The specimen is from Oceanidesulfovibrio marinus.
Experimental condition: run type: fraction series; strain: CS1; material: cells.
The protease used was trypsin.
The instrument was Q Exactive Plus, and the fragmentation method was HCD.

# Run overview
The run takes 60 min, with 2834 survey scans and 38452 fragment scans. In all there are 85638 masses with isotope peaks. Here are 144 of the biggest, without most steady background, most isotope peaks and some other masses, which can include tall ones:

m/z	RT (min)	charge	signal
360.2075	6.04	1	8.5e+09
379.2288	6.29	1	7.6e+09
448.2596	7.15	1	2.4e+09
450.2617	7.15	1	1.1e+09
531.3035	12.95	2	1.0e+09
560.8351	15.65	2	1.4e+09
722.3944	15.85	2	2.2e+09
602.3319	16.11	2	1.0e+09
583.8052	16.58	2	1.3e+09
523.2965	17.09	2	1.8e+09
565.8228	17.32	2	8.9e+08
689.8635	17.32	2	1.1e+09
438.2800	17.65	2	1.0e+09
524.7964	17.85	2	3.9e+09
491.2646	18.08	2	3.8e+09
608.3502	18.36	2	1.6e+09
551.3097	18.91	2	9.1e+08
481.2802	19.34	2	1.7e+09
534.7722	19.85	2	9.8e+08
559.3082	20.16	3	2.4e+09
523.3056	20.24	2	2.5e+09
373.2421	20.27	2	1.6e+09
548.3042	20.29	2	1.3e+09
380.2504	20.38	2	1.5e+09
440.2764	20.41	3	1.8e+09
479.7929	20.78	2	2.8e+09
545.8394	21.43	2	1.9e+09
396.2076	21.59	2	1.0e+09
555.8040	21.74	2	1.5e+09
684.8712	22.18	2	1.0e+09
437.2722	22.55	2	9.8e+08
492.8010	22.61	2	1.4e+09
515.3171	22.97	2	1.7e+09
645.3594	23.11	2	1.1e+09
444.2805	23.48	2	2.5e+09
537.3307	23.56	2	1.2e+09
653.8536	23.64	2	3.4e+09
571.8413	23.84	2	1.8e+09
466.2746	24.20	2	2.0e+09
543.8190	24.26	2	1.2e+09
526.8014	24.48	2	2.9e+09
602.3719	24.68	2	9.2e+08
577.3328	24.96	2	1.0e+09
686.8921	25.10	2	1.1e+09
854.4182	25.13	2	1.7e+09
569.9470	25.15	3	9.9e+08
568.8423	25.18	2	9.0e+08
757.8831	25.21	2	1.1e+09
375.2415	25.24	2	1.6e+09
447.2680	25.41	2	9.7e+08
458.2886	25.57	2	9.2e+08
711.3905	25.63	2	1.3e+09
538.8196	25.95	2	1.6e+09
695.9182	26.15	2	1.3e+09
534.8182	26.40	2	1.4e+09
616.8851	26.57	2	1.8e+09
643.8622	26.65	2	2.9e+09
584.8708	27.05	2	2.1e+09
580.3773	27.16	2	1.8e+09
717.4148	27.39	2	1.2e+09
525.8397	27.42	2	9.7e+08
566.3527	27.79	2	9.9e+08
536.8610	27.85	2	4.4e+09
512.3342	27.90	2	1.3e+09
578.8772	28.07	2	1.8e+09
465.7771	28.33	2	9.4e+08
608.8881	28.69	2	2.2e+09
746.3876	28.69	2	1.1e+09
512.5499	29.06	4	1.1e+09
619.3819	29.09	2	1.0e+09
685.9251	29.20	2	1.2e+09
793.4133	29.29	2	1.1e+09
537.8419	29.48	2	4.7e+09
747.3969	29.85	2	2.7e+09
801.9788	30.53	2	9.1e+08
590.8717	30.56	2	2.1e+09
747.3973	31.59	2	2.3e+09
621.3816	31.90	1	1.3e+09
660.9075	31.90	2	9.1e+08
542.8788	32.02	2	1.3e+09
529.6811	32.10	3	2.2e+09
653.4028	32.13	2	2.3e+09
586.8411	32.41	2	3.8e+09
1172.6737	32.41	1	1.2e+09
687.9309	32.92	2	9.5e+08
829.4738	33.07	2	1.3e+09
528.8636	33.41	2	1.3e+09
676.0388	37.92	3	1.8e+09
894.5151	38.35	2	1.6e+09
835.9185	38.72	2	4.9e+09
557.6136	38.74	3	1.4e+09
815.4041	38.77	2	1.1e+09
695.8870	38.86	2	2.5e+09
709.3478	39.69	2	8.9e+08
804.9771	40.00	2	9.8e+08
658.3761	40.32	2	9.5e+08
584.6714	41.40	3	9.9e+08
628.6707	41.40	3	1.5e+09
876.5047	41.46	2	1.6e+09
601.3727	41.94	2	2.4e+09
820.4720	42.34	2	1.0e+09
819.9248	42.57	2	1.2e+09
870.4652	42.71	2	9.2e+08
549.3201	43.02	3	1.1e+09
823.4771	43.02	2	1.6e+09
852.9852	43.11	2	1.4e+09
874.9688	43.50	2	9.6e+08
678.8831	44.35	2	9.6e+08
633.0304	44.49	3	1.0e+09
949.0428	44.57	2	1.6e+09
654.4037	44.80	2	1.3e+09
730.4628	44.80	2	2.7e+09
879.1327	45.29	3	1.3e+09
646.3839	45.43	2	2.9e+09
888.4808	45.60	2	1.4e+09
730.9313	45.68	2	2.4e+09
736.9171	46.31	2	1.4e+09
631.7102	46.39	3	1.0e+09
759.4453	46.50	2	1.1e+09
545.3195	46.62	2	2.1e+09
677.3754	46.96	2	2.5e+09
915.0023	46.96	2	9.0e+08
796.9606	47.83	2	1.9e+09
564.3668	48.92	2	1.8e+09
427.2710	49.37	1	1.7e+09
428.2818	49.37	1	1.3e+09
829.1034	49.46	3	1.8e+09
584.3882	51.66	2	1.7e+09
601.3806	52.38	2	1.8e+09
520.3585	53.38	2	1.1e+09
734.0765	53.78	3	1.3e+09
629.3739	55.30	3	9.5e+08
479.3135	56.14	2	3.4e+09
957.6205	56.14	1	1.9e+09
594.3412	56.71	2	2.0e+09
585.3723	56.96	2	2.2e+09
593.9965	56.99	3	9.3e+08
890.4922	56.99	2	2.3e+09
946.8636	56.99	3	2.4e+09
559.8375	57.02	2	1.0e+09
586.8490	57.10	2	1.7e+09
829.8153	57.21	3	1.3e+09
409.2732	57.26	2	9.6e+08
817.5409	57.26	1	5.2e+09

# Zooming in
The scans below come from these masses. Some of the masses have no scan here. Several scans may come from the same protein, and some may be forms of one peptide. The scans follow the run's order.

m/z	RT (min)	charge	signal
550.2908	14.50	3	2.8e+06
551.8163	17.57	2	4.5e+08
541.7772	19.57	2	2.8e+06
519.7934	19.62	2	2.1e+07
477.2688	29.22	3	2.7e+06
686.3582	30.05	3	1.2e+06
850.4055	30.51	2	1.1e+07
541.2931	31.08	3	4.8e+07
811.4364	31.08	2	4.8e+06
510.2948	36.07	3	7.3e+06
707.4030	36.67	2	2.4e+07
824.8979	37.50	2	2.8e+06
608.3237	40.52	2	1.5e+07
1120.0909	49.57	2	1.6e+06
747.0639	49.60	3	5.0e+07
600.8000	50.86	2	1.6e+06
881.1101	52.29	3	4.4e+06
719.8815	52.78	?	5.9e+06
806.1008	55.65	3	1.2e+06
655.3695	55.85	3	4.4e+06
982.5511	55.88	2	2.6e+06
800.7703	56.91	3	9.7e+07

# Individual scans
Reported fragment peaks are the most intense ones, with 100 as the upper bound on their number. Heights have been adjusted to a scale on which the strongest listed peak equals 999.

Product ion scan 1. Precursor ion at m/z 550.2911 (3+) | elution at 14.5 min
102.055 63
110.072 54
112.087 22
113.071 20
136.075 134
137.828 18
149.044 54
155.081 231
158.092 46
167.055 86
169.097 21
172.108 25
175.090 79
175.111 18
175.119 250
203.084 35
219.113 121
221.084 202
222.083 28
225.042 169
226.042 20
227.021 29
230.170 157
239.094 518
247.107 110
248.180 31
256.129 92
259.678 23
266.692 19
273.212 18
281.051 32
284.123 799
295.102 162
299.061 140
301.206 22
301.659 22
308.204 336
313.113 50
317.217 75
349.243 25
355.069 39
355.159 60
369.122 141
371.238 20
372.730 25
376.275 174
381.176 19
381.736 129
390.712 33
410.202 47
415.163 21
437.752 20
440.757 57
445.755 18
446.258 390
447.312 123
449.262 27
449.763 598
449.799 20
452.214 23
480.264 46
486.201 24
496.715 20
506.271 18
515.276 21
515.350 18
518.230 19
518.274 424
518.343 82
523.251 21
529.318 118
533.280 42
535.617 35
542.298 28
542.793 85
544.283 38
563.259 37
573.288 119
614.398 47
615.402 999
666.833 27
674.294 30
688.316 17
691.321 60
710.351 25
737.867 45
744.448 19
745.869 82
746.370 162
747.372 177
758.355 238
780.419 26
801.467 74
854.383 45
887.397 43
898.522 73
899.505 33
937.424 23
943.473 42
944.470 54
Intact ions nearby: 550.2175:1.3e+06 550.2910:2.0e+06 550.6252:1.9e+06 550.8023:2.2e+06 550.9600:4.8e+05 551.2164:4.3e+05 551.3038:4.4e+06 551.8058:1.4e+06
Assignments: 175.12 (y1); 266.69 (y2++); 317.22 (y3++); 381.74 (y4++); 446.26 (y5++); 666.83 (y8++); 480.26 (b2); 758.36 (b4); 887.40 (b5); 158.09 (y1-NH3); 515.35 (y2-NH3); 372.73 (y4-H2O++); 544.28 (precursor-H2O+++); 102.06 (imm(E)); 112.09 (imm(R-NH3)); 136.08 (imm(Y)); 230.17 (cleaved tag)
Likeliest peptide: [TMT6plex]-SYYDEETK[TMT6plex]R
ID confidence: 99%
Source protein: Alpha-1,4 glucan phosphorylase (DQK91_00720, A0A6P1ZKK9)

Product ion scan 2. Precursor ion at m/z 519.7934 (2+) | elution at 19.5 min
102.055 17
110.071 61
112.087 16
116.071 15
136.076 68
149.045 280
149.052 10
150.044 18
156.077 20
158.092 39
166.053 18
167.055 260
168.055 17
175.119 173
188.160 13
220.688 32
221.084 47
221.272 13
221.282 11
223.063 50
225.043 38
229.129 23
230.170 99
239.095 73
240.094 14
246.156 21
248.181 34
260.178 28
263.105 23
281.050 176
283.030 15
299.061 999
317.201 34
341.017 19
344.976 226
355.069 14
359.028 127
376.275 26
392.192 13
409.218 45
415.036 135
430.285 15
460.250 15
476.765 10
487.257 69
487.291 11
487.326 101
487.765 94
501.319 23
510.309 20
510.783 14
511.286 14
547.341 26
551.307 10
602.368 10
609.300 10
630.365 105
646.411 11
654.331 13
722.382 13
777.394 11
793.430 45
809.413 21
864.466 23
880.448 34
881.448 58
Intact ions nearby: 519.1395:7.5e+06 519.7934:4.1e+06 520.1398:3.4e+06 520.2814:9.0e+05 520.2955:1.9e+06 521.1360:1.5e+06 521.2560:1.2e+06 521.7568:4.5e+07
Assignments: 175.12 (y1); 246.16 (y2); 409.22 (y3); 609.30 (y5); 722.38 (y6); 317.20 (b1); 430.29 (b2); 501.32 (b3); 630.37 (b4); 793.43 (b5); 864.47 (b6); 158.09 (y1-NH3); 229.13 (y2-NH3); 392.19 (y3-NH3); 602.37 (a4); 510.78 (precursor-H2O++); 102.06 (imm(E)); 112.09 (imm(R-NH3)); 136.08 (imm(Y)); 230.17 (cleaved tag); 511.29 (precursor-H2O++ isotope)
Likeliest peptide: [TMT6plex]-SIAEYAR
ID confidence: 99%
Source protein: Alpha-1,4 glucan phosphorylase (DQK91_00720, A0A6P1ZKK9)

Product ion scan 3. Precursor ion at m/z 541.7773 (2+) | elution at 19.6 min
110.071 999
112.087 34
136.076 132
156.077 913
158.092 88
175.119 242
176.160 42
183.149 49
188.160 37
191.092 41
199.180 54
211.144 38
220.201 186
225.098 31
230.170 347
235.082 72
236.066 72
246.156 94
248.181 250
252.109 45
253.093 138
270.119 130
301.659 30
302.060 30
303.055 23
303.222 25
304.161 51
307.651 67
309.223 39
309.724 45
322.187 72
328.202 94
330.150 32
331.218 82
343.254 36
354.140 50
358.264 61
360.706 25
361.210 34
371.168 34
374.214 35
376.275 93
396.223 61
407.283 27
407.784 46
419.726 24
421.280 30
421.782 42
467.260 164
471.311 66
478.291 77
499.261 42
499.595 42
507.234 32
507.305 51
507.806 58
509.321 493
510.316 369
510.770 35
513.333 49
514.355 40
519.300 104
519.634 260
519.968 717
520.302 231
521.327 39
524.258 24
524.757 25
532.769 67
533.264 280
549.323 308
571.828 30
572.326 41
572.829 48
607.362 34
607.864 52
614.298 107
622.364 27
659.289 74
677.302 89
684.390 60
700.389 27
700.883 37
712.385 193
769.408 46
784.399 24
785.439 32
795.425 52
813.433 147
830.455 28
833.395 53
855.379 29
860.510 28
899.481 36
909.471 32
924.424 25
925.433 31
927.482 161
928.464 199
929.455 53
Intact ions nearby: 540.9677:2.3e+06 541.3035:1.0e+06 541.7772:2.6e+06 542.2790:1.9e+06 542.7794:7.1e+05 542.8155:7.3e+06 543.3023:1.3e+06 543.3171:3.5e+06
Assignments: 156.08 (y1); 270.12 (y2); 371.17 (y3); 331.22 (b1); 478.29 (b2); 549.32 (b3); 712.39 (b4); 813.43 (b5); 927.48 (b6); 252.11 (y2-H2O); 253.09 (y2-NH3); 354.14 (y3-NH3); 795.43 (b5-H2O); 909.47 (b6-H2O); 303.22 (a1); 521.33 (a3); 684.39 (a4); 785.44 (a5); 899.48 (a6); 532.77 (precursor-H2O++); 533.26 (precursor-NH3++); 110.07 (imm(H)); 136.08 (imm(Y)); 230.17 (cleaved tag)
Likeliest peptide: [TMT6plex]-TFAYTNH
ID confidence: 98%
Source protein: Alpha-1,4 glucan phosphorylase (DQK91_00720, A0A6P1ZKK9)

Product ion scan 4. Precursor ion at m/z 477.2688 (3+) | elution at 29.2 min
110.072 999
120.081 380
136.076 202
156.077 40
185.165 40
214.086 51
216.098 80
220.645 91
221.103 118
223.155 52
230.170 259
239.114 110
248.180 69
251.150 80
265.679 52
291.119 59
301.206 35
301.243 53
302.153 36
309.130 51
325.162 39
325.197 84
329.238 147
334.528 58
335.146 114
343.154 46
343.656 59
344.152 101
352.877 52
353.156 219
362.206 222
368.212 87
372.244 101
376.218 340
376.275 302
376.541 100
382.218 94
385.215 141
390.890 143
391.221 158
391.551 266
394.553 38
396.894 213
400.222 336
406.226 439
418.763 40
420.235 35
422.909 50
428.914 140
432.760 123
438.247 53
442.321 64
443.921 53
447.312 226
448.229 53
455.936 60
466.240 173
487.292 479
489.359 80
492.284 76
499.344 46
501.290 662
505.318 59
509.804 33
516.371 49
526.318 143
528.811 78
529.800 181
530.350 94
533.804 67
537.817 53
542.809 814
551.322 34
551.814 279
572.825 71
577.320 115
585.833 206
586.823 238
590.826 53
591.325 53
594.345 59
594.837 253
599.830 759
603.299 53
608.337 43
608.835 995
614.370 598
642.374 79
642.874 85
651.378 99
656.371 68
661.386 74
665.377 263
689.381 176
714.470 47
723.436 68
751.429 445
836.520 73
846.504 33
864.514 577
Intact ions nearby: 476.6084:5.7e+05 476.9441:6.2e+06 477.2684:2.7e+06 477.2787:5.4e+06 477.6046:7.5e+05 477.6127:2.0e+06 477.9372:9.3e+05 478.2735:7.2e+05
Assignments: 376.28 (y1); 447.31 (y2); 594.35 (y3); 301.21 (b1); 372.24 (b2); 526.32 (b4); 689.38 (b5); 530.35 (y3-CH4SO); 577.32 (y3-NH3); 661.39 (a5); 455.94 (precursor-CH4SO+++); 120.08 (imm(F)); 136.08 (imm(Y)); 230.17 (cleaved tag)
Likeliest peptide: [TMT6plex]-AAPGYFM[Oxidation]AK[TMT6plex]
ID confidence: 90%
Source protein: Alpha-1,4 glucan phosphorylase (DQK91_00720, A0A6P1ZKK9)

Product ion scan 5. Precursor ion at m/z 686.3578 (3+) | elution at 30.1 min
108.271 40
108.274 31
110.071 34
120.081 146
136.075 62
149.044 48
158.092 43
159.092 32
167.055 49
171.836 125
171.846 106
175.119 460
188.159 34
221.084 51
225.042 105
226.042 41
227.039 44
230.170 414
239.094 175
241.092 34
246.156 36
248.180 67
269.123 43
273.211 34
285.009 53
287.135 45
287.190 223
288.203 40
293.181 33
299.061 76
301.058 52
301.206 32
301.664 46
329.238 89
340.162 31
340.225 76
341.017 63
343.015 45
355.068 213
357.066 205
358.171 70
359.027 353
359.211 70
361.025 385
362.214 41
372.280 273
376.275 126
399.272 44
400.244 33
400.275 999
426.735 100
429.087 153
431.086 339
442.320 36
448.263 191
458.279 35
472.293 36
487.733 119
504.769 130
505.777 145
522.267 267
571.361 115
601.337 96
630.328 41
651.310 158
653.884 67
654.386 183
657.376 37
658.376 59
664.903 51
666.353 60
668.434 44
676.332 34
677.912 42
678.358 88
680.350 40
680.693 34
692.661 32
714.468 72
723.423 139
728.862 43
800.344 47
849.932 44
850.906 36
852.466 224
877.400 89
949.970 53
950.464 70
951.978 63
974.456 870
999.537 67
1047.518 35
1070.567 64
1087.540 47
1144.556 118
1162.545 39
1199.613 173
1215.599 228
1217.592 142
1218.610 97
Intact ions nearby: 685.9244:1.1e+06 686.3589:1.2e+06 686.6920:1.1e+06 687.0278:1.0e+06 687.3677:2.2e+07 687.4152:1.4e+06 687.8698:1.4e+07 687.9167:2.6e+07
Assignments: 376.28 (y1); 340.23 (y3++); 448.26 (y5++); 505.78 (y6++); 728.86 (y10++); 849.93 (y12++); 359.21 (b1); 472.29 (b2); 601.34 (b3); 1047.52 (b7); 1162.55 (b8); 120.08 (imm(F)); 136.08 (imm(Y)); 230.17 (cleaved tag)
Likeliest peptide: [TMT6plex]-EIEPYADDSEFRK[TMT6plex]
ID confidence: 90%
Source protein: Alpha-1,4 glucan phosphorylase (DQK91_00720, A0A6P1ZKK9)

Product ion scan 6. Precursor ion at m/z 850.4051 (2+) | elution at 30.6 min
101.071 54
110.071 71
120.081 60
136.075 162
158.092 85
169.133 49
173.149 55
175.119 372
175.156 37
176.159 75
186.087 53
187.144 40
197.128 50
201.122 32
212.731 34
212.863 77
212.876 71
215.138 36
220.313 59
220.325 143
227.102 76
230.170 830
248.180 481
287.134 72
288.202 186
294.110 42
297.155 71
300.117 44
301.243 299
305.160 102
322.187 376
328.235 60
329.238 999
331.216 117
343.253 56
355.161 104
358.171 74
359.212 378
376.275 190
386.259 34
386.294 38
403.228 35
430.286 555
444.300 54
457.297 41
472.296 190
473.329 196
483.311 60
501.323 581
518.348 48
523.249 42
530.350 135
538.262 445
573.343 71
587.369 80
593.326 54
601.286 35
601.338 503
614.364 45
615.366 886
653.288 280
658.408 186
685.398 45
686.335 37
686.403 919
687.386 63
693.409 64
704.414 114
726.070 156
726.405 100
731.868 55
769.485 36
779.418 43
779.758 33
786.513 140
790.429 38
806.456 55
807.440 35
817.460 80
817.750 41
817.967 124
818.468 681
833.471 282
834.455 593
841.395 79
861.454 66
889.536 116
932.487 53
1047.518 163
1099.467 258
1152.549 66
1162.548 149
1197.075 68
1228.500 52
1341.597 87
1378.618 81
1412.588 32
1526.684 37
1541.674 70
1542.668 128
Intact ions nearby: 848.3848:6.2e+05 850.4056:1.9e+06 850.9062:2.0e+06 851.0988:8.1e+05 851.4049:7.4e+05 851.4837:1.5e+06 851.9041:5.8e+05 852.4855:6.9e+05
Against scan 5, this peptide measures about 357.26 Da lighter. Shared peaks include scan 5's b1, b2, b3, b7 and b8.
Assignments: 175.12 (y1); 322.19 (y2); 538.26 (y4); 653.29 (y5); 1099.47 (y9); 1228.50 (y10); 1341.60 (y11); 359.21 (b1); 472.30 (b2); 601.34 (b3); 861.45 (b5); 932.49 (b6); 1047.52 (b7); 1162.55 (b8); 1378.62 (b10); 158.09 (y1-NH3); 305.16 (y2-NH3); 331.22 (a1); 444.30 (a2); 573.34 (a3); 841.40 (precursor-H2O++); 120.08 (imm(F)); 136.08 (imm(Y)); 230.17 (cleaved tag)
Likeliest peptide: [TMT6plex]-EIEPYADDSEFR
ID confidence: 99%
Source protein: Alpha-1,4 glucan phosphorylase (DQK91_00720, A0A6P1ZKK9)

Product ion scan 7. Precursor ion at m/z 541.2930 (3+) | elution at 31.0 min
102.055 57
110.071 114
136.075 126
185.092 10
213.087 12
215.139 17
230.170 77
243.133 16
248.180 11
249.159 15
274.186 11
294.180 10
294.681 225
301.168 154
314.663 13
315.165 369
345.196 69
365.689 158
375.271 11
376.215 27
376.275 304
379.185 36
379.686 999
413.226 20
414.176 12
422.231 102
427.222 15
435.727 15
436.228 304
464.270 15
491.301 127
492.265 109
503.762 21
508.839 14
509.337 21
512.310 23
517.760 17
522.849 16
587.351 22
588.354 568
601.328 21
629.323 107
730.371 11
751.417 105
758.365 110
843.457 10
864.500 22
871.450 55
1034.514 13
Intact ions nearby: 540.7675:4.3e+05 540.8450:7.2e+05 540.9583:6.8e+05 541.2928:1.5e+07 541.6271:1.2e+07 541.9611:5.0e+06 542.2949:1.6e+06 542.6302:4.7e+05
Assignments: 376.28 (y1); 491.30 (y2); 588.35 (y3); 294.68 (y3++); 751.42 (y4); 376.22 (y4++); 864.50 (y5); 345.20 (b1); 492.27 (b2); 629.32 (b3); 315.17 (b3++); 758.37 (b4); 379.69 (b4++); 871.45 (b5); 436.23 (b5++); 1034.51 (b6); 517.76 (b6++); 427.22 (b5-H2O++); 464.27 (a2); 601.33 (a3); 730.37 (a4); 843.46 (a5); 185.09 (internal PD-CO); 213.09 (internal PD); 215.14 (internal EL-CO); 243.13 (internal EL); 414.18 (internal FHE); 102.06 (imm(E)); 110.07 (imm(H)); 136.08 (imm(Y)); 230.17 (cleaved tag)
Likeliest peptide: [TMT6plex]-DFHELYPDK[TMT6plex]
ID confidence: 99%
Source protein: Alpha-1,4 glucan phosphorylase (DQK91_00720, A0A6P1ZKK9)

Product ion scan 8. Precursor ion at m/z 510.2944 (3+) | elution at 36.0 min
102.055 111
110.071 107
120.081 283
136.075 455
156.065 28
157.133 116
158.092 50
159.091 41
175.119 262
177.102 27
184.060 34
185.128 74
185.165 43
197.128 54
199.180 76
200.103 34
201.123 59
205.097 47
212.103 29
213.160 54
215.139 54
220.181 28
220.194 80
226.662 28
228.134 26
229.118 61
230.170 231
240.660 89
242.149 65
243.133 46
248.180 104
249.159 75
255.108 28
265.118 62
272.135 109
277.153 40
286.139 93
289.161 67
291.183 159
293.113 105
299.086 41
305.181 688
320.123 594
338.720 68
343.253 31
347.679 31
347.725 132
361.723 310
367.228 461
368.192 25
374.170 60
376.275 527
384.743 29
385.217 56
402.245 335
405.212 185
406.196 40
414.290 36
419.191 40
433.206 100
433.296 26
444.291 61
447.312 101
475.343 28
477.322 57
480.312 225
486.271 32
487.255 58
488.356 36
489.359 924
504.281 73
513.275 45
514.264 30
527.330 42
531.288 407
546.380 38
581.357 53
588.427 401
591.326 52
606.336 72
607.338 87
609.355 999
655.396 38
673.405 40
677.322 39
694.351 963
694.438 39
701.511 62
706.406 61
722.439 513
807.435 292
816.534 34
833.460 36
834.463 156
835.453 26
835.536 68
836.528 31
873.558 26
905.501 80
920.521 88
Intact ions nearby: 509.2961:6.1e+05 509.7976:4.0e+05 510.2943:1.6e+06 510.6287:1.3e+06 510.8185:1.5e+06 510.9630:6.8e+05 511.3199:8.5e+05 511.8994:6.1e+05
Assignments: 175.12 (y1); 289.16 (y2); 402.25 (y3); 531.29 (y4); 694.35 (y5); 347.68 (y5++); 807.44 (y6); 920.52 (y7); 367.23 (b1); 480.31 (b2); 240.66 (b2++); 609.36 (b3); 305.18 (b3++); 722.44 (b4); 361.72 (b4++); 158.09 (y1-NH3); 272.14 (y2-NH3); 385.22 (y3-NH3); 513.28 (y4-H2O); 514.26 (y4-NH3); 677.32 (y5-NH3); 581.36 (a3); 215.14 (internal LE-CO); 228.13 (internal IN); 243.13 (internal LE); 249.16 (internal IY-CO); 265.12 (internal YE-CO); 277.15 (internal IY); 293.11 (internal YE); 406.20 (internal IYE); 102.06 (imm(E)); 110.07 (imm(H)); 136.08 (imm(Y)); 230.17 (cleaved tag)
Likeliest peptide: [TMT6plex]-HLEIIYEINR
ID confidence: 99%
Source protein: Alpha-1,4 glucan phosphorylase (DQK91_00720, A0A6P1ZKK9)

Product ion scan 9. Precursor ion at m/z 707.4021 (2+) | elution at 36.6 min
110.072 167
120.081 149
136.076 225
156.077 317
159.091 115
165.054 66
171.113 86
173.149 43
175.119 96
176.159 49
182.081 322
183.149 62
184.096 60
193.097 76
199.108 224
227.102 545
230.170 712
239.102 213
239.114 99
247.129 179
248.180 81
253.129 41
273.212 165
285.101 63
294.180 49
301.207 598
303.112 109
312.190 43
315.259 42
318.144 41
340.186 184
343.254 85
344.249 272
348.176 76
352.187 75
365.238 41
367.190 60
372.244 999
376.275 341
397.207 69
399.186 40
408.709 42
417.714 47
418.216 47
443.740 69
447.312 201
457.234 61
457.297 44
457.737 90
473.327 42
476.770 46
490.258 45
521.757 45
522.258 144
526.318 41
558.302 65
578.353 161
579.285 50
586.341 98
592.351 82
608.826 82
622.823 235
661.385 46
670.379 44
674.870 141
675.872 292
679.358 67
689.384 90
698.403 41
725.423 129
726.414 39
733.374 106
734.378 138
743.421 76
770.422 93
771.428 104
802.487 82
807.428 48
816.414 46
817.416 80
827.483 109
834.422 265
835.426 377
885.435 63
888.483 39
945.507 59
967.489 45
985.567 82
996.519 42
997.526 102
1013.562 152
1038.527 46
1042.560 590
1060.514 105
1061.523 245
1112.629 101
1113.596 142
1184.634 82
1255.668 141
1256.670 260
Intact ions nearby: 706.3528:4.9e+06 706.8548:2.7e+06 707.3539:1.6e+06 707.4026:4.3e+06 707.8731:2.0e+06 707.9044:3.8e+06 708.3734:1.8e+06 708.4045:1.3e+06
Against scan 4, the neutral mass is about 15.99 Da lighter. The peaks in common include scan 4's b1, b2, b4, b5, y1 and y2. Shifted by that mass: that scan's y3 to 578.35.
Assignments: 376.28 (y1); 447.31 (y2); 578.35 (y3); 725.42 (y4); 888.48 (y5); 945.51 (y6); 1042.56 (y7); 1113.60 (y8); 301.21 (b1); 372.24 (b2); 526.32 (b4); 689.38 (b5); 967.49 (b7); 1038.53 (b8); 273.21 (a1); 344.25 (a2); 661.39 (a5); 698.40 (precursor-H2O++); 318.14 (internal PGY); 120.08 (imm(F)); 136.08 (imm(Y)); 230.17 (cleaved tag)
Likeliest peptide: [TMT6plex]-AAPGYFMAK[TMT6plex]
ID confidence: 99%
Source protein: Alpha-1,4 glucan phosphorylase (DQK91_00720, A0A6P1ZKK9)

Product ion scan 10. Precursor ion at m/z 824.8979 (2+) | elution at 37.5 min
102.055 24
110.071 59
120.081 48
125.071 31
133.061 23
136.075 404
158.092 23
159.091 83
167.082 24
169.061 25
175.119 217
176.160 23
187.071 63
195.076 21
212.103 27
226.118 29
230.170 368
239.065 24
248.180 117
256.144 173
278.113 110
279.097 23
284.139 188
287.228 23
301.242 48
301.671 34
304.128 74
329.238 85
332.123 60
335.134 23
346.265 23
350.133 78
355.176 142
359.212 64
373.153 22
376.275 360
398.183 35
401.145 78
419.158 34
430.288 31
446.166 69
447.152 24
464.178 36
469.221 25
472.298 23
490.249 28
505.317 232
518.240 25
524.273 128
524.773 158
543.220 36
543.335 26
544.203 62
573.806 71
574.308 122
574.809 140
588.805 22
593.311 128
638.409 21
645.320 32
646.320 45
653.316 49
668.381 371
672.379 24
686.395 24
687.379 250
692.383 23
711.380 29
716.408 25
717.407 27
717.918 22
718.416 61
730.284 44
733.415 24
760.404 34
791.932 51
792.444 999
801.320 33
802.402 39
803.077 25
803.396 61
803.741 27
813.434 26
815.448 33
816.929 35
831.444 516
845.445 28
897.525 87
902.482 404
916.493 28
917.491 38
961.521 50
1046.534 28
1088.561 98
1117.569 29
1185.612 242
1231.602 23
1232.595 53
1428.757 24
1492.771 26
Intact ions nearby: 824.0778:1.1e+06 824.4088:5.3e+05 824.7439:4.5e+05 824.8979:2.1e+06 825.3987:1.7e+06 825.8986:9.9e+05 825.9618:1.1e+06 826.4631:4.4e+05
Assignments: 376.28 (y1); 505.32 (y2); 668.38 (y3); 831.44 (y4); 902.48 (y5); 1088.56 (y6); 1185.61 (y7); 593.31 (y7++); 187.07 (b2); 350.13 (b3); 464.18 (b4); 813.43 (y4-H2O); 169.06 (b2-H2O); 332.12 (b3-H2O); 446.17 (b4-H2O); 447.15 (b4-NH3); 543.22 (b5-H2O); 544.20 (b5-NH3); 730.28 (b6-NH3); 801.32 (b7-NH3); 102.06 (a1); 335.13 (internal GYN); 355.18 (internal PWA); 398.18 (internal NPW); 469.22 (internal NPWA); 518.24 (internal PWAY); 136.08 (imm(Y)); 159.09 (imm(W)); 230.17 (cleaved tag)
Likeliest peptide: EGYNPWAYYEK[TMT6plex]
ID confidence: 99%
Source protein: Alpha-1,4 glucan phosphorylase (DQK91_00720, A0A6P1ZKK9)

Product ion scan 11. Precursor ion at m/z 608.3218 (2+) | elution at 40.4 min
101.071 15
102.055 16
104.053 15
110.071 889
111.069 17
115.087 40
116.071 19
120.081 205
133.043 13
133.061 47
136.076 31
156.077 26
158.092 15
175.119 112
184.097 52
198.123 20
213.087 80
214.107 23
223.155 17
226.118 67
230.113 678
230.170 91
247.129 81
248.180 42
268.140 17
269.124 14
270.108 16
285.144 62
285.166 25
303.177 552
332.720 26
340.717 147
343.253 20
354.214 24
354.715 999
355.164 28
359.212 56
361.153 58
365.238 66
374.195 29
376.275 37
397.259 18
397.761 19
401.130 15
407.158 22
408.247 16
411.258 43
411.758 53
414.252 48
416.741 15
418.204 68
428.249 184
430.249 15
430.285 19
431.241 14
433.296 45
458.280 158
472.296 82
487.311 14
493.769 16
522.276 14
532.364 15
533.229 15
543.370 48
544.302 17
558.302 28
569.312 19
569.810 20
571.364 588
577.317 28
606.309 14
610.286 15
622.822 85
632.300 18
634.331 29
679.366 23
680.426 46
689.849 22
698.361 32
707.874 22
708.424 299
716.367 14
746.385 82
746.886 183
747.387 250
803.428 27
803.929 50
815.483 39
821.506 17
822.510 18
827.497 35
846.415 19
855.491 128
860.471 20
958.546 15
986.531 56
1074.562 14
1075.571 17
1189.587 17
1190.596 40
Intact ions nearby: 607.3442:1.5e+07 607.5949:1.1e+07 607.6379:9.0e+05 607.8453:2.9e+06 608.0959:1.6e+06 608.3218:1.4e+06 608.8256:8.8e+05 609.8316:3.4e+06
Assignments: 133.06 (y1); 230.11 (y2); 361.15 (y3); 343.25 (b1); 472.30 (b2); 571.36 (b3); 708.42 (b4); 354.72 (b4++); 855.49 (b5); 428.25 (b5++); 986.53 (b6); 493.77 (b6++); 213.09 (y2-NH3); 543.37 (a3); 680.43 (a4); 827.50 (a5); 102.06 (imm(E)); 104.05 (imm(M)); 110.07 (imm(H)); 120.08 (imm(F)); 230.17 (cleaved tag)
Likeliest peptide: [TMT6plex]-LEVHFMPN
ID confidence: 98%
Source protein: Alpha-1,4 glucan phosphorylase (DQK91_00720, A0A6P1ZKK9)

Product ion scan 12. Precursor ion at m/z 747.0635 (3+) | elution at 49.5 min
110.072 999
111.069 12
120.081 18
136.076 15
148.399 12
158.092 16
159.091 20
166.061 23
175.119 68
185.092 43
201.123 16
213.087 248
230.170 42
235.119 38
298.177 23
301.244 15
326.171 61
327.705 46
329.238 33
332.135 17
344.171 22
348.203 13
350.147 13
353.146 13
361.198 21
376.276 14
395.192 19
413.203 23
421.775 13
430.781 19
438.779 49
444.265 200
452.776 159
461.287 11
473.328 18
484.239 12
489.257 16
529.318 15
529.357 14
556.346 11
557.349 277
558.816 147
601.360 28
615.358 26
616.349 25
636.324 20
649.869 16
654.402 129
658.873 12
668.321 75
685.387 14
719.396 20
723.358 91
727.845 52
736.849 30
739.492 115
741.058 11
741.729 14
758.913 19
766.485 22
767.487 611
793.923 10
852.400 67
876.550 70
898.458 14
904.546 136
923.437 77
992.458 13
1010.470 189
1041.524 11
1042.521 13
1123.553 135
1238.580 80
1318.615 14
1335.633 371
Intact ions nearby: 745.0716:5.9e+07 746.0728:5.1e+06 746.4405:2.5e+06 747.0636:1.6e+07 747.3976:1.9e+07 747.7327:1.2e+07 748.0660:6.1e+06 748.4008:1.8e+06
Assignments: 175.12 (y1); 361.20 (y2); 489.26 (y3); 636.32 (y4); 723.36 (y5); 852.40 (y6); 923.44 (y7); 1010.47 (y8); 1123.55 (y9); 1238.58 (y10); 1335.63 (y11); 668.32 (y11++); 736.85 (y12++); 898.46 (y15++); 329.24 (b1); 444.27 (b2); 557.35 (b3); 654.40 (b4); 767.49 (b5); 904.55 (b6); 452.78 (b6++); 558.82 (b8++); 615.36 (b9++); 658.87 (b10++); 758.91 (b12++); 158.09 (y1-NH3); 344.17 (y2-NH3); 992.46 (y8-H2O); 1318.62 (y11-NH3); 727.85 (y12-H2O++); 649.87 (b10-H2O++); 685.39 (b11-H2O++); 301.24 (a1); 529.36 (a3); 739.49 (a5); 876.55 (a6); 741.06 (precursor-H2O+++); 185.09 (internal PD-CO); 201.12 (internal IS); 213.09 (internal PD); 235.12 (internal HP); 326.17 (internal DLP); 348.20 (internal PIH); 350.15 (internal HPD); 413.20 (internal PDIS); 461.29 (internal LPIH); 484.24 (internal PDISA); 110.07 (imm(H)); 120.08 (imm(F)); 159.09 (imm(W)); 230.17 (cleaved tag)
Likeliest peptide: [TMT6plex]-VDLPIHPDISAESFQWR
ID confidence: 99%
Source protein: Alpha-1,4 glucan phosphorylase (DQK91_00720, A0A6P1ZKK9)

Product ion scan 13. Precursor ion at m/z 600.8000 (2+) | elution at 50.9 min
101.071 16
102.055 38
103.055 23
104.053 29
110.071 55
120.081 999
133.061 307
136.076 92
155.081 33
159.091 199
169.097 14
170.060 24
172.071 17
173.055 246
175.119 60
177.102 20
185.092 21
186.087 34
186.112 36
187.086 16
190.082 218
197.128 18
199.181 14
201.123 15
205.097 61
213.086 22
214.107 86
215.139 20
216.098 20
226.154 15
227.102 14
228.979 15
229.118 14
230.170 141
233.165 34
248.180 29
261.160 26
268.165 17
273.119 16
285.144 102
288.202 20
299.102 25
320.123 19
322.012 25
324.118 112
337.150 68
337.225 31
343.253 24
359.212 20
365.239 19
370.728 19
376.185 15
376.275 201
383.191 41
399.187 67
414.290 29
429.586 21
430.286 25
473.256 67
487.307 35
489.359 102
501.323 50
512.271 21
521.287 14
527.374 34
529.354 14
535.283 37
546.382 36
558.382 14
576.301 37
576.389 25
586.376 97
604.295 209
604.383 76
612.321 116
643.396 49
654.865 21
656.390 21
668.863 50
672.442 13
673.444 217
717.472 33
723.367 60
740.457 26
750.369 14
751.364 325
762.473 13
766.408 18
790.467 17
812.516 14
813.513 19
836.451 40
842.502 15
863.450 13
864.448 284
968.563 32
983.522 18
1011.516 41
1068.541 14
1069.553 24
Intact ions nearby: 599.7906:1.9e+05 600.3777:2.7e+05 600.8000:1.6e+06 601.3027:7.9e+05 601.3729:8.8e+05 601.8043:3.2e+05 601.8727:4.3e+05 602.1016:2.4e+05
Assignments: 133.06 (y1); 190.08 (y2); 337.15 (y3); 359.21 (b1); 473.26 (b2); 604.30 (b3); 751.36 (b4); 864.45 (b5); 1011.52 (b6); 1068.54 (b7); 172.07 (y2-H2O); 173.06 (y2-NH3); 320.12 (y3-NH3); 576.30 (a3); 723.37 (a4); 836.45 (a5); 983.52 (a6); 177.10 (internal FG-CO); 205.10 (internal FG); 233.17 (internal FL-CO); 261.16 (internal FL); 102.06 (imm(E)); 104.05 (imm(M)); 120.08 (imm(F)); 230.17 (cleaved tag)
Likeliest peptide: [TMT6plex]-ENMFLFGN
ID confidence: 99%
Source protein: Alpha-1,4 glucan phosphorylase (DQK91_00720, A0A6P1ZKK9)

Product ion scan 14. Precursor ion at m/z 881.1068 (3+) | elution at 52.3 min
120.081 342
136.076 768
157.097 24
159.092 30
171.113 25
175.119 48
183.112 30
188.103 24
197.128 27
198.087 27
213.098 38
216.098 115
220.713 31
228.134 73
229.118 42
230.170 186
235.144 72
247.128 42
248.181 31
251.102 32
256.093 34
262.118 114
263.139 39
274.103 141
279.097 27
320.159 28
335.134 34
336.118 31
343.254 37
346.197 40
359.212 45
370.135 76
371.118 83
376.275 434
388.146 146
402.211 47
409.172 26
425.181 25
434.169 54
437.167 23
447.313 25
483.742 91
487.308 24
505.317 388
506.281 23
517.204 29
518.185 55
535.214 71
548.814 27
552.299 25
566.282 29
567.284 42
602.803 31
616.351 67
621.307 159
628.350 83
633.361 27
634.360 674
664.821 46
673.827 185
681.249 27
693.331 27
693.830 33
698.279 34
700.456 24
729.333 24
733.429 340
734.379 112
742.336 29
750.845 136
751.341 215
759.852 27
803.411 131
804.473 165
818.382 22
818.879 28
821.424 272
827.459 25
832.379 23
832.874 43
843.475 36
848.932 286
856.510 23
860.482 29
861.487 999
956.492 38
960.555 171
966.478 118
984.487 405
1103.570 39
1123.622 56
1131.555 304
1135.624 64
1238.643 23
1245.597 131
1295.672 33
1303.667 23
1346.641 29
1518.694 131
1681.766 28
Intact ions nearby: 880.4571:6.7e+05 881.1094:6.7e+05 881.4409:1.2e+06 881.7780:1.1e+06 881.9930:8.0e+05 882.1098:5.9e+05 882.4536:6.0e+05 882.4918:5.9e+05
Assignments: 376.28 (y1); 505.32 (y2); 634.36 (y3); 733.43 (y4); 804.47 (y5); 861.49 (y6); 960.56 (y7); 1123.62 (y8); 1238.64 (y9); 1295.67 (y10); 359.21 (b1); 506.28 (b2); 621.31 (b3); 821.42 (b5); 984.49 (b6); 1131.56 (b7); 1245.60 (b8); 1346.64 (b9); 1518.69 (b11); 1681.77 (b12); 487.31 (y2-H2O); 616.35 (y3-H2O); 843.48 (y6-H2O); 803.41 (b5-H2O); 966.48 (b6-H2O); 956.49 (a6); 157.10 (internal VG); 171.11 (internal AV); 188.10 (internal NT-CO); 198.09 (internal NT-H2O); 216.10 (internal NT); 228.13 (internal VGA); 229.12 (internal DL); 235.14 (internal YV-CO); 251.10 (internal SY); 256.09 (internal TGD-H2O); 262.12 (internal FN); 263.14 (internal YV); 274.10 (internal TGD); 279.10 (internal DY); 320.16 (internal YVG); 336.12 (internal GDY); 388.15 (internal NTGD); 425.18 (internal YFN); 437.17 (internal TGDY); 120.08 (imm(F)); 136.08 (imm(Y)); 230.17 (cleaved tag)
Likeliest peptide: [TMT6plex]-EFDLSYFNTGDYVGAVEEK[TMT6plex]
ID confidence: 99%
Source protein: Alpha-1,4 glucan phosphorylase (DQK91_00720, A0A6P1ZKK9)

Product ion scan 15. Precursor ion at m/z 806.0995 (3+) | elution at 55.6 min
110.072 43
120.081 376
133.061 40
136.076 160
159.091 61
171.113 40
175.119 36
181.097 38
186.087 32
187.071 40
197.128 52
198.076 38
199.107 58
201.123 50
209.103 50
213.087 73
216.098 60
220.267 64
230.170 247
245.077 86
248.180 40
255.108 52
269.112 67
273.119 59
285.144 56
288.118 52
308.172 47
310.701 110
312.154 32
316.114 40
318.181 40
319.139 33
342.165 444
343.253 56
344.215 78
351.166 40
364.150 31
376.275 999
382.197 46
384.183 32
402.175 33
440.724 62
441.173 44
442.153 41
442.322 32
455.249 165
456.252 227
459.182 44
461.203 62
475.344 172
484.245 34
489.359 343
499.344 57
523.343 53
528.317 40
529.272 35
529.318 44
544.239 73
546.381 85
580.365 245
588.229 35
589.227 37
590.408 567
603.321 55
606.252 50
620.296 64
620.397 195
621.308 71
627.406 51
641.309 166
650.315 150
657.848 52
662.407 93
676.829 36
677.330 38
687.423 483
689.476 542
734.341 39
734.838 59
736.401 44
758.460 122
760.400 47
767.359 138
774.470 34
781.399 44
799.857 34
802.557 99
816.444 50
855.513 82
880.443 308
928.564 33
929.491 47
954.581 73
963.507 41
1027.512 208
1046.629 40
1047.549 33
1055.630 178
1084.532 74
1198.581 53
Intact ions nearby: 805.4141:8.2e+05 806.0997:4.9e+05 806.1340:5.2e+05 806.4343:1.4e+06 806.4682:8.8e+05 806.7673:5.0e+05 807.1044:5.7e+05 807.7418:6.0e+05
Assignments: 376.28 (y1); 489.36 (y2); 590.41 (y3); 689.48 (y4); 802.56 (y5); 1046.63 (y7); 620.30 (b3); 767.36 (b4); 880.44 (b5); 1027.51 (b6); 1084.53 (b7); 1198.58 (b8); 963.51 (y15-H2O++); 455.25 (b2-H2O); 816.44 (b5-CH4SO); 255.11 (internal GNT-H2O); 273.12 (internal GNT); 288.12 (internal TAD); 316.11 (internal ADE); 318.18 (internal LFG); 319.14 (internal FGN); 120.08 (imm(F)); 230.17 (cleaved tag)
Likeliest peptide: [TMT6plex]-ENM[Oxidation]FLFGNTADEIVTLK[TMT6plex]
ID confidence: 99%
Source protein: Alpha-1,4 glucan phosphorylase (DQK91_00720, A0A6P1ZKK9)
Likely co-fragmented peptide: [TMT6plex]-LVGQLDVTPTFDTIPDVK[TMT6plex] (3+, m/z 806.13): 442.32 (b2); 475.34 (y2); 499.34 (b3); 627.41 (b4); 687.42 (y4); 855.51 (b6); 954.58 (b7); 1055.63 (b8)

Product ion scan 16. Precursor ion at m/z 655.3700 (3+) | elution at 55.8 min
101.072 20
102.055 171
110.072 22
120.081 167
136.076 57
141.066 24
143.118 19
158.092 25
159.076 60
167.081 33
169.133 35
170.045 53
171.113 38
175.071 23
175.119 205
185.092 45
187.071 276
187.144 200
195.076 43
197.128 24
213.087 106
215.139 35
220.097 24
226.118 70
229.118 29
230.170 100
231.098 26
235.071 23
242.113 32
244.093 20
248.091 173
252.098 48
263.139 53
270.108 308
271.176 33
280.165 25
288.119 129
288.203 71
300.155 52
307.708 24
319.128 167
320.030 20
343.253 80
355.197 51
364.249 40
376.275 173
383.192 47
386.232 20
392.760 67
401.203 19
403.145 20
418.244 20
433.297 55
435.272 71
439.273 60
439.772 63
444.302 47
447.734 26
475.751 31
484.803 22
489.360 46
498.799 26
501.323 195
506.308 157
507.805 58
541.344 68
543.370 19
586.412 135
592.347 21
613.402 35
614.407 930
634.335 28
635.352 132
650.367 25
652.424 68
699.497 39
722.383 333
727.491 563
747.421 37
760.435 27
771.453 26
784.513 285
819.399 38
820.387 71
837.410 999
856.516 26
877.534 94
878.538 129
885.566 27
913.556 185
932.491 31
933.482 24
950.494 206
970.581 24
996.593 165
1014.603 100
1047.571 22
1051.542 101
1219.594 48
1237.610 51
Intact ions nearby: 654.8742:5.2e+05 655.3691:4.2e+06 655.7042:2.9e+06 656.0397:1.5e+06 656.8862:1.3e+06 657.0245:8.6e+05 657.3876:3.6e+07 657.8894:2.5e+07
Assignments: 175.12 (y1); 288.20 (y2); 435.27 (y3); 506.31 (y4); 635.35 (y5); 722.38 (y6); 837.41 (y7); 950.49 (y8); 475.75 (y8++); 1051.54 (y9); 1237.61 (y11); 343.25 (b1); 444.30 (b2); 501.32 (b3); 614.41 (b4); 727.49 (b5); 784.51 (b6); 913.56 (b7); 1014.60 (b8); 158.09 (y1-NH3); 271.18 (y2-NH3); 418.24 (y3-NH3); 819.40 (y7-H2O); 820.39 (y7-NH3); 932.49 (y8-H2O); 1219.59 (y11-H2O); 996.59 (b8-H2O); 586.41 (a4); 699.50 (a5); 885.57 (a7); 141.07 (internal TG-H2O); 143.12 (internal GL-CO); 159.08 (internal TG); 171.11 (internal GL); 187.07 (internal GE); 187.14 (internal TL-CO); 197.13 (internal TL-H2O); 213.09 (internal ET-H2O); 215.14 (internal TL); 229.12 (internal LN[Deamidated]); 231.10 (internal ET); 270.11 (internal GET-H2O); 288.12 (internal GET); 300.16 (internal IGE); 401.20 (internal IGET); 403.15 (internal N[Deamidated]SEA); 102.06 (imm(E)); 120.08 (imm(F)); 230.17 (cleaved tag)
Likeliest peptide: [TMT6plex]-LTGLIGETLN[Deamidated]SEAFLR
ID confidence: 99%
Source protein: Alpha-1,4 glucan phosphorylase (DQK91_00720, A0A6P1ZKK9)

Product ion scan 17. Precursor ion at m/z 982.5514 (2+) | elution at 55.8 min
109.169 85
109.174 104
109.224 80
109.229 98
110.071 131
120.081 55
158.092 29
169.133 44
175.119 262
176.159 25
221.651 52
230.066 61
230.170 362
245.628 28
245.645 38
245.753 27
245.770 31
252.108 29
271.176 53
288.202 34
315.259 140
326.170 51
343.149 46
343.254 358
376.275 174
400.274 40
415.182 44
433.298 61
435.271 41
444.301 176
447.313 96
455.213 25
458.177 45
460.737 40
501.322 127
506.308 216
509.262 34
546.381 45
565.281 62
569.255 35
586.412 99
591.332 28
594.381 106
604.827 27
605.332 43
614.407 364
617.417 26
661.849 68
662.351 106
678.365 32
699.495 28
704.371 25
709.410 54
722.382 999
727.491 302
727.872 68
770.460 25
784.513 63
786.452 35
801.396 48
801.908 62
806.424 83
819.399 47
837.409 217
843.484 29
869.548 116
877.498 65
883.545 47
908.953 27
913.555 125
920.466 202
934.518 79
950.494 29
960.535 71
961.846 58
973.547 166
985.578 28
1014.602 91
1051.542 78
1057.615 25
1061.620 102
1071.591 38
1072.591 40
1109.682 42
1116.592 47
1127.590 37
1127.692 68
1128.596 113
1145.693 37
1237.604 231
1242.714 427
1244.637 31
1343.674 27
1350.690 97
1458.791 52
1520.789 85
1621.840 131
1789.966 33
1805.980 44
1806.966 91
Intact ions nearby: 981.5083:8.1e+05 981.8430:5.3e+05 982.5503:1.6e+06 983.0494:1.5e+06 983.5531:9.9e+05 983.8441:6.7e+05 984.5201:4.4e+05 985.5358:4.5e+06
Same neutral mass as scan 16, at another charge and at about the same time. Shared peaks include scan 16's y2, y3, y4, y6, y7, y8, y9 and y11.
Assignments: 175.12 (y1); 288.20 (y2); 435.27 (y3); 506.31 (y4); 722.38 (y6); 837.41 (y7); 950.49 (y8); 1051.54 (y9); 1237.60 (y11); 1350.69 (y12); 1520.79 (y14); 1621.84 (y15); 343.25 (b1); 444.30 (b2); 501.32 (b3); 614.41 (b4); 727.49 (b5); 784.51 (b6); 913.56 (b7); 1014.60 (b8); 1127.69 (b9); 1242.71 (b10); 1458.79 (b12); 1789.97 (b15); 158.09 (y1-NH3); 271.18 (y2-NH3); 704.37 (y6-H2O); 819.40 (y7-H2O); 1109.68 (b9-H2O); 315.26 (a1); 586.41 (a4); 699.50 (a5); 973.55 (precursor-H2O++); 120.08 (imm(F)); 230.17 (cleaved tag)
Likeliest peptide: [TMT6plex]-LTGLIGETLN[Deamidated]SEAFLR
ID confidence: 99%
Source protein: Alpha-1,4 glucan phosphorylase (DQK91_00720, A0A6P1ZKK9)

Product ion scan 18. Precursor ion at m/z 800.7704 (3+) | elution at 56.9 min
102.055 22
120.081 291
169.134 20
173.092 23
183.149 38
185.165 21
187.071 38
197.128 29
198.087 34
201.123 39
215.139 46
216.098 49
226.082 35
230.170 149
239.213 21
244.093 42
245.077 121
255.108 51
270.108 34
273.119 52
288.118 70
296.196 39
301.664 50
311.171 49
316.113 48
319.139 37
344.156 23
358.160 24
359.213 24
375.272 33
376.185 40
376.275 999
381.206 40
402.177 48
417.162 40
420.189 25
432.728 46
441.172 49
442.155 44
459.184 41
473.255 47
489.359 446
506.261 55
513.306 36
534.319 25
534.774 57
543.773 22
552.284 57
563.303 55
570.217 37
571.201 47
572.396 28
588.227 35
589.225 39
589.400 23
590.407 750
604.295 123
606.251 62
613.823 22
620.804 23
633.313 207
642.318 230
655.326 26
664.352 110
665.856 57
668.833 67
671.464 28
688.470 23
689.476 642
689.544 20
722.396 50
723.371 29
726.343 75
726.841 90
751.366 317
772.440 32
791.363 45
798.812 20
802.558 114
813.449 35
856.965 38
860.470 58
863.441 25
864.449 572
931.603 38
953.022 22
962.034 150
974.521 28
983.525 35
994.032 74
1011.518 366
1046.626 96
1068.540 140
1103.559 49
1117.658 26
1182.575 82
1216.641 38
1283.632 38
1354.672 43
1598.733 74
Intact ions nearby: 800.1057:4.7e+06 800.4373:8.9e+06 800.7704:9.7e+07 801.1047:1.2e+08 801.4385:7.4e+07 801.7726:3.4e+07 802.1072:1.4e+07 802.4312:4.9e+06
Compared with scan 15, this peptide measures about 15.99 Da lighter. The peaks in common include that scan's y1, y2, y3, y4, y5 and y7. Shifted by that mass: scan 15's b3 to 604.30, b4 to 751.37, b5 to 864.45, b6 to 1011.52, b7 to 1068.54.
Assignments: 376.28 (y1); 489.36 (y2); 590.41 (y3); 689.48 (y4); 802.56 (y5); 931.60 (y6); 1046.63 (y7); 1117.66 (y8); 359.21 (b1); 473.26 (b2); 604.30 (b3); 751.37 (b4); 864.45 (b5); 1011.52 (b6); 1068.54 (b7); 1182.58 (b8); 1283.63 (b9); 1354.67 (b10); 1598.73 (b12); 572.40 (y3-H2O); 671.46 (y4-H2O); 723.37 (a4); 983.53 (a6); 173.09 (internal TA); 187.07 (internal AD); 197.13 (internal TL-H2O); 198.09 (internal NT-H2O); 201.12 (internal VT); 215.14 (internal TL); 216.10 (internal NT); 245.08 (internal DE); 255.11 (internal GNT-H2O); 270.11 (internal TAD-H2O); 273.12 (internal GNT); 288.12 (internal TAD); 316.11 (internal ADE); 319.14 (internal FGN); 344.16 (internal GNTA); 358.16 (internal DEI); 417.16 (internal TADE); 420.19 (internal FGNT); 102.06 (imm(E)); 120.08 (imm(F)); 230.17 (cleaved tag)
Likeliest peptide: [TMT6plex]-ENMFLFGNTADEIVTLK[TMT6plex]
ID confidence: 99%
Source protein: Alpha-1,4 glucan phosphorylase (DQK91_00720, A0A6P1ZKK9)

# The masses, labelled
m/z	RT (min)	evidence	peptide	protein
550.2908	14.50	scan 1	[TMT6plex]-SYYDEETK[TMT6plex]R	Alpha-1,4 glucan phosphorylase (A0A6P1ZKK9)
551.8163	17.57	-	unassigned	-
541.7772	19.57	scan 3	[TMT6plex]-TFAYTNH	Alpha-1,4 glucan phosphorylase (A0A6P1ZKK9)
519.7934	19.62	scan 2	[TMT6plex]-SIAEYAR	Alpha-1,4 glucan phosphorylase (A0A6P1ZKK9)
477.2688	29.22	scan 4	[TMT6plex]-AAPGYFM[Oxidation]AK[TMT6plex]	Alpha-1,4 glucan phosphorylase (A0A6P1ZKK9)
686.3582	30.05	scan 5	[TMT6plex]-EIEPYADDSEFRK[TMT6plex]	Alpha-1,4 glucan phosphorylase (A0A6P1ZKK9)
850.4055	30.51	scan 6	[TMT6plex]-EIEPYADDSEFR	Alpha-1,4 glucan phosphorylase (A0A6P1ZKK9)
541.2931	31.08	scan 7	[TMT6plex]-DFHELYPDK[TMT6plex]	Alpha-1,4 glucan phosphorylase (A0A6P1ZKK9)
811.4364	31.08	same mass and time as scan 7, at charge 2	[TMT6plex]-DFHELYPDK[TMT6plex]	Alpha-1,4 glucan phosphorylase (A0A6P1ZKK9)
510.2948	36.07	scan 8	[TMT6plex]-HLEIIYEINR	Alpha-1,4 glucan phosphorylase (A0A6P1ZKK9)
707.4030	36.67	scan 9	[TMT6plex]-AAPGYFMAK[TMT6plex]	Alpha-1,4 glucan phosphorylase (A0A6P1ZKK9)
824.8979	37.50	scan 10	EGYNPWAYYEK[TMT6plex]	Alpha-1,4 glucan phosphorylase (A0A6P1ZKK9)
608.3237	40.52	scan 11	[TMT6plex]-LEVHFMPN	Alpha-1,4 glucan phosphorylase (A0A6P1ZKK9)
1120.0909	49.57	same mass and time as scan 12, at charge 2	[TMT6plex]-VDLPIHPDISAESFQWR	Alpha-1,4 glucan phosphorylase (A0A6P1ZKK9)
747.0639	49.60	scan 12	[TMT6plex]-VDLPIHPDISAESFQWR	Alpha-1,4 glucan phosphorylase (A0A6P1ZKK9)
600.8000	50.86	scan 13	[TMT6plex]-ENMFLFGN	Alpha-1,4 glucan phosphorylase (A0A6P1ZKK9)
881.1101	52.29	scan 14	[TMT6plex]-EFDLSYFNTGDYVGAVEEK[TMT6plex]	Alpha-1,4 glucan phosphorylase (A0A6P1ZKK9)
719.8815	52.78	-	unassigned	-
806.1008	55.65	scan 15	[TMT6plex]-ENM[Oxidation]FLFGNTADEIVTLK[TMT6plex]	Alpha-1,4 glucan phosphorylase (A0A6P1ZKK9)
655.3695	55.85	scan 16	[TMT6plex]-LTGLIGETLN[Deamidated]SEAFLR	Alpha-1,4 glucan phosphorylase (A0A6P1ZKK9)
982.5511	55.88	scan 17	[TMT6plex]-LTGLIGETLN[Deamidated]SEAFLR	Alpha-1,4 glucan phosphorylase (A0A6P1ZKK9)
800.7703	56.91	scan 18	[TMT6plex]-ENMFLFGNTADEIVTLK[TMT6plex]	Alpha-1,4 glucan phosphorylase (A0A6P1ZKK9)

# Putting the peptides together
- Scans 1, 2, 3, 4, 5, 6, 7, 8, 9, 10, 11, 12, 13, 14, 15, 16, 17 and 18: 15 peptides of Alpha-1,4 glucan phosphorylase (DQK91_00720, A0A6P1ZKK9). These scans cover residues 8-24, 82-90, 265-283, 377-383, 405-414, 481-489, 510-525, 532-544, 621-629, 652-659, 718-734, 736-746 and 829-835 of its 843 residues.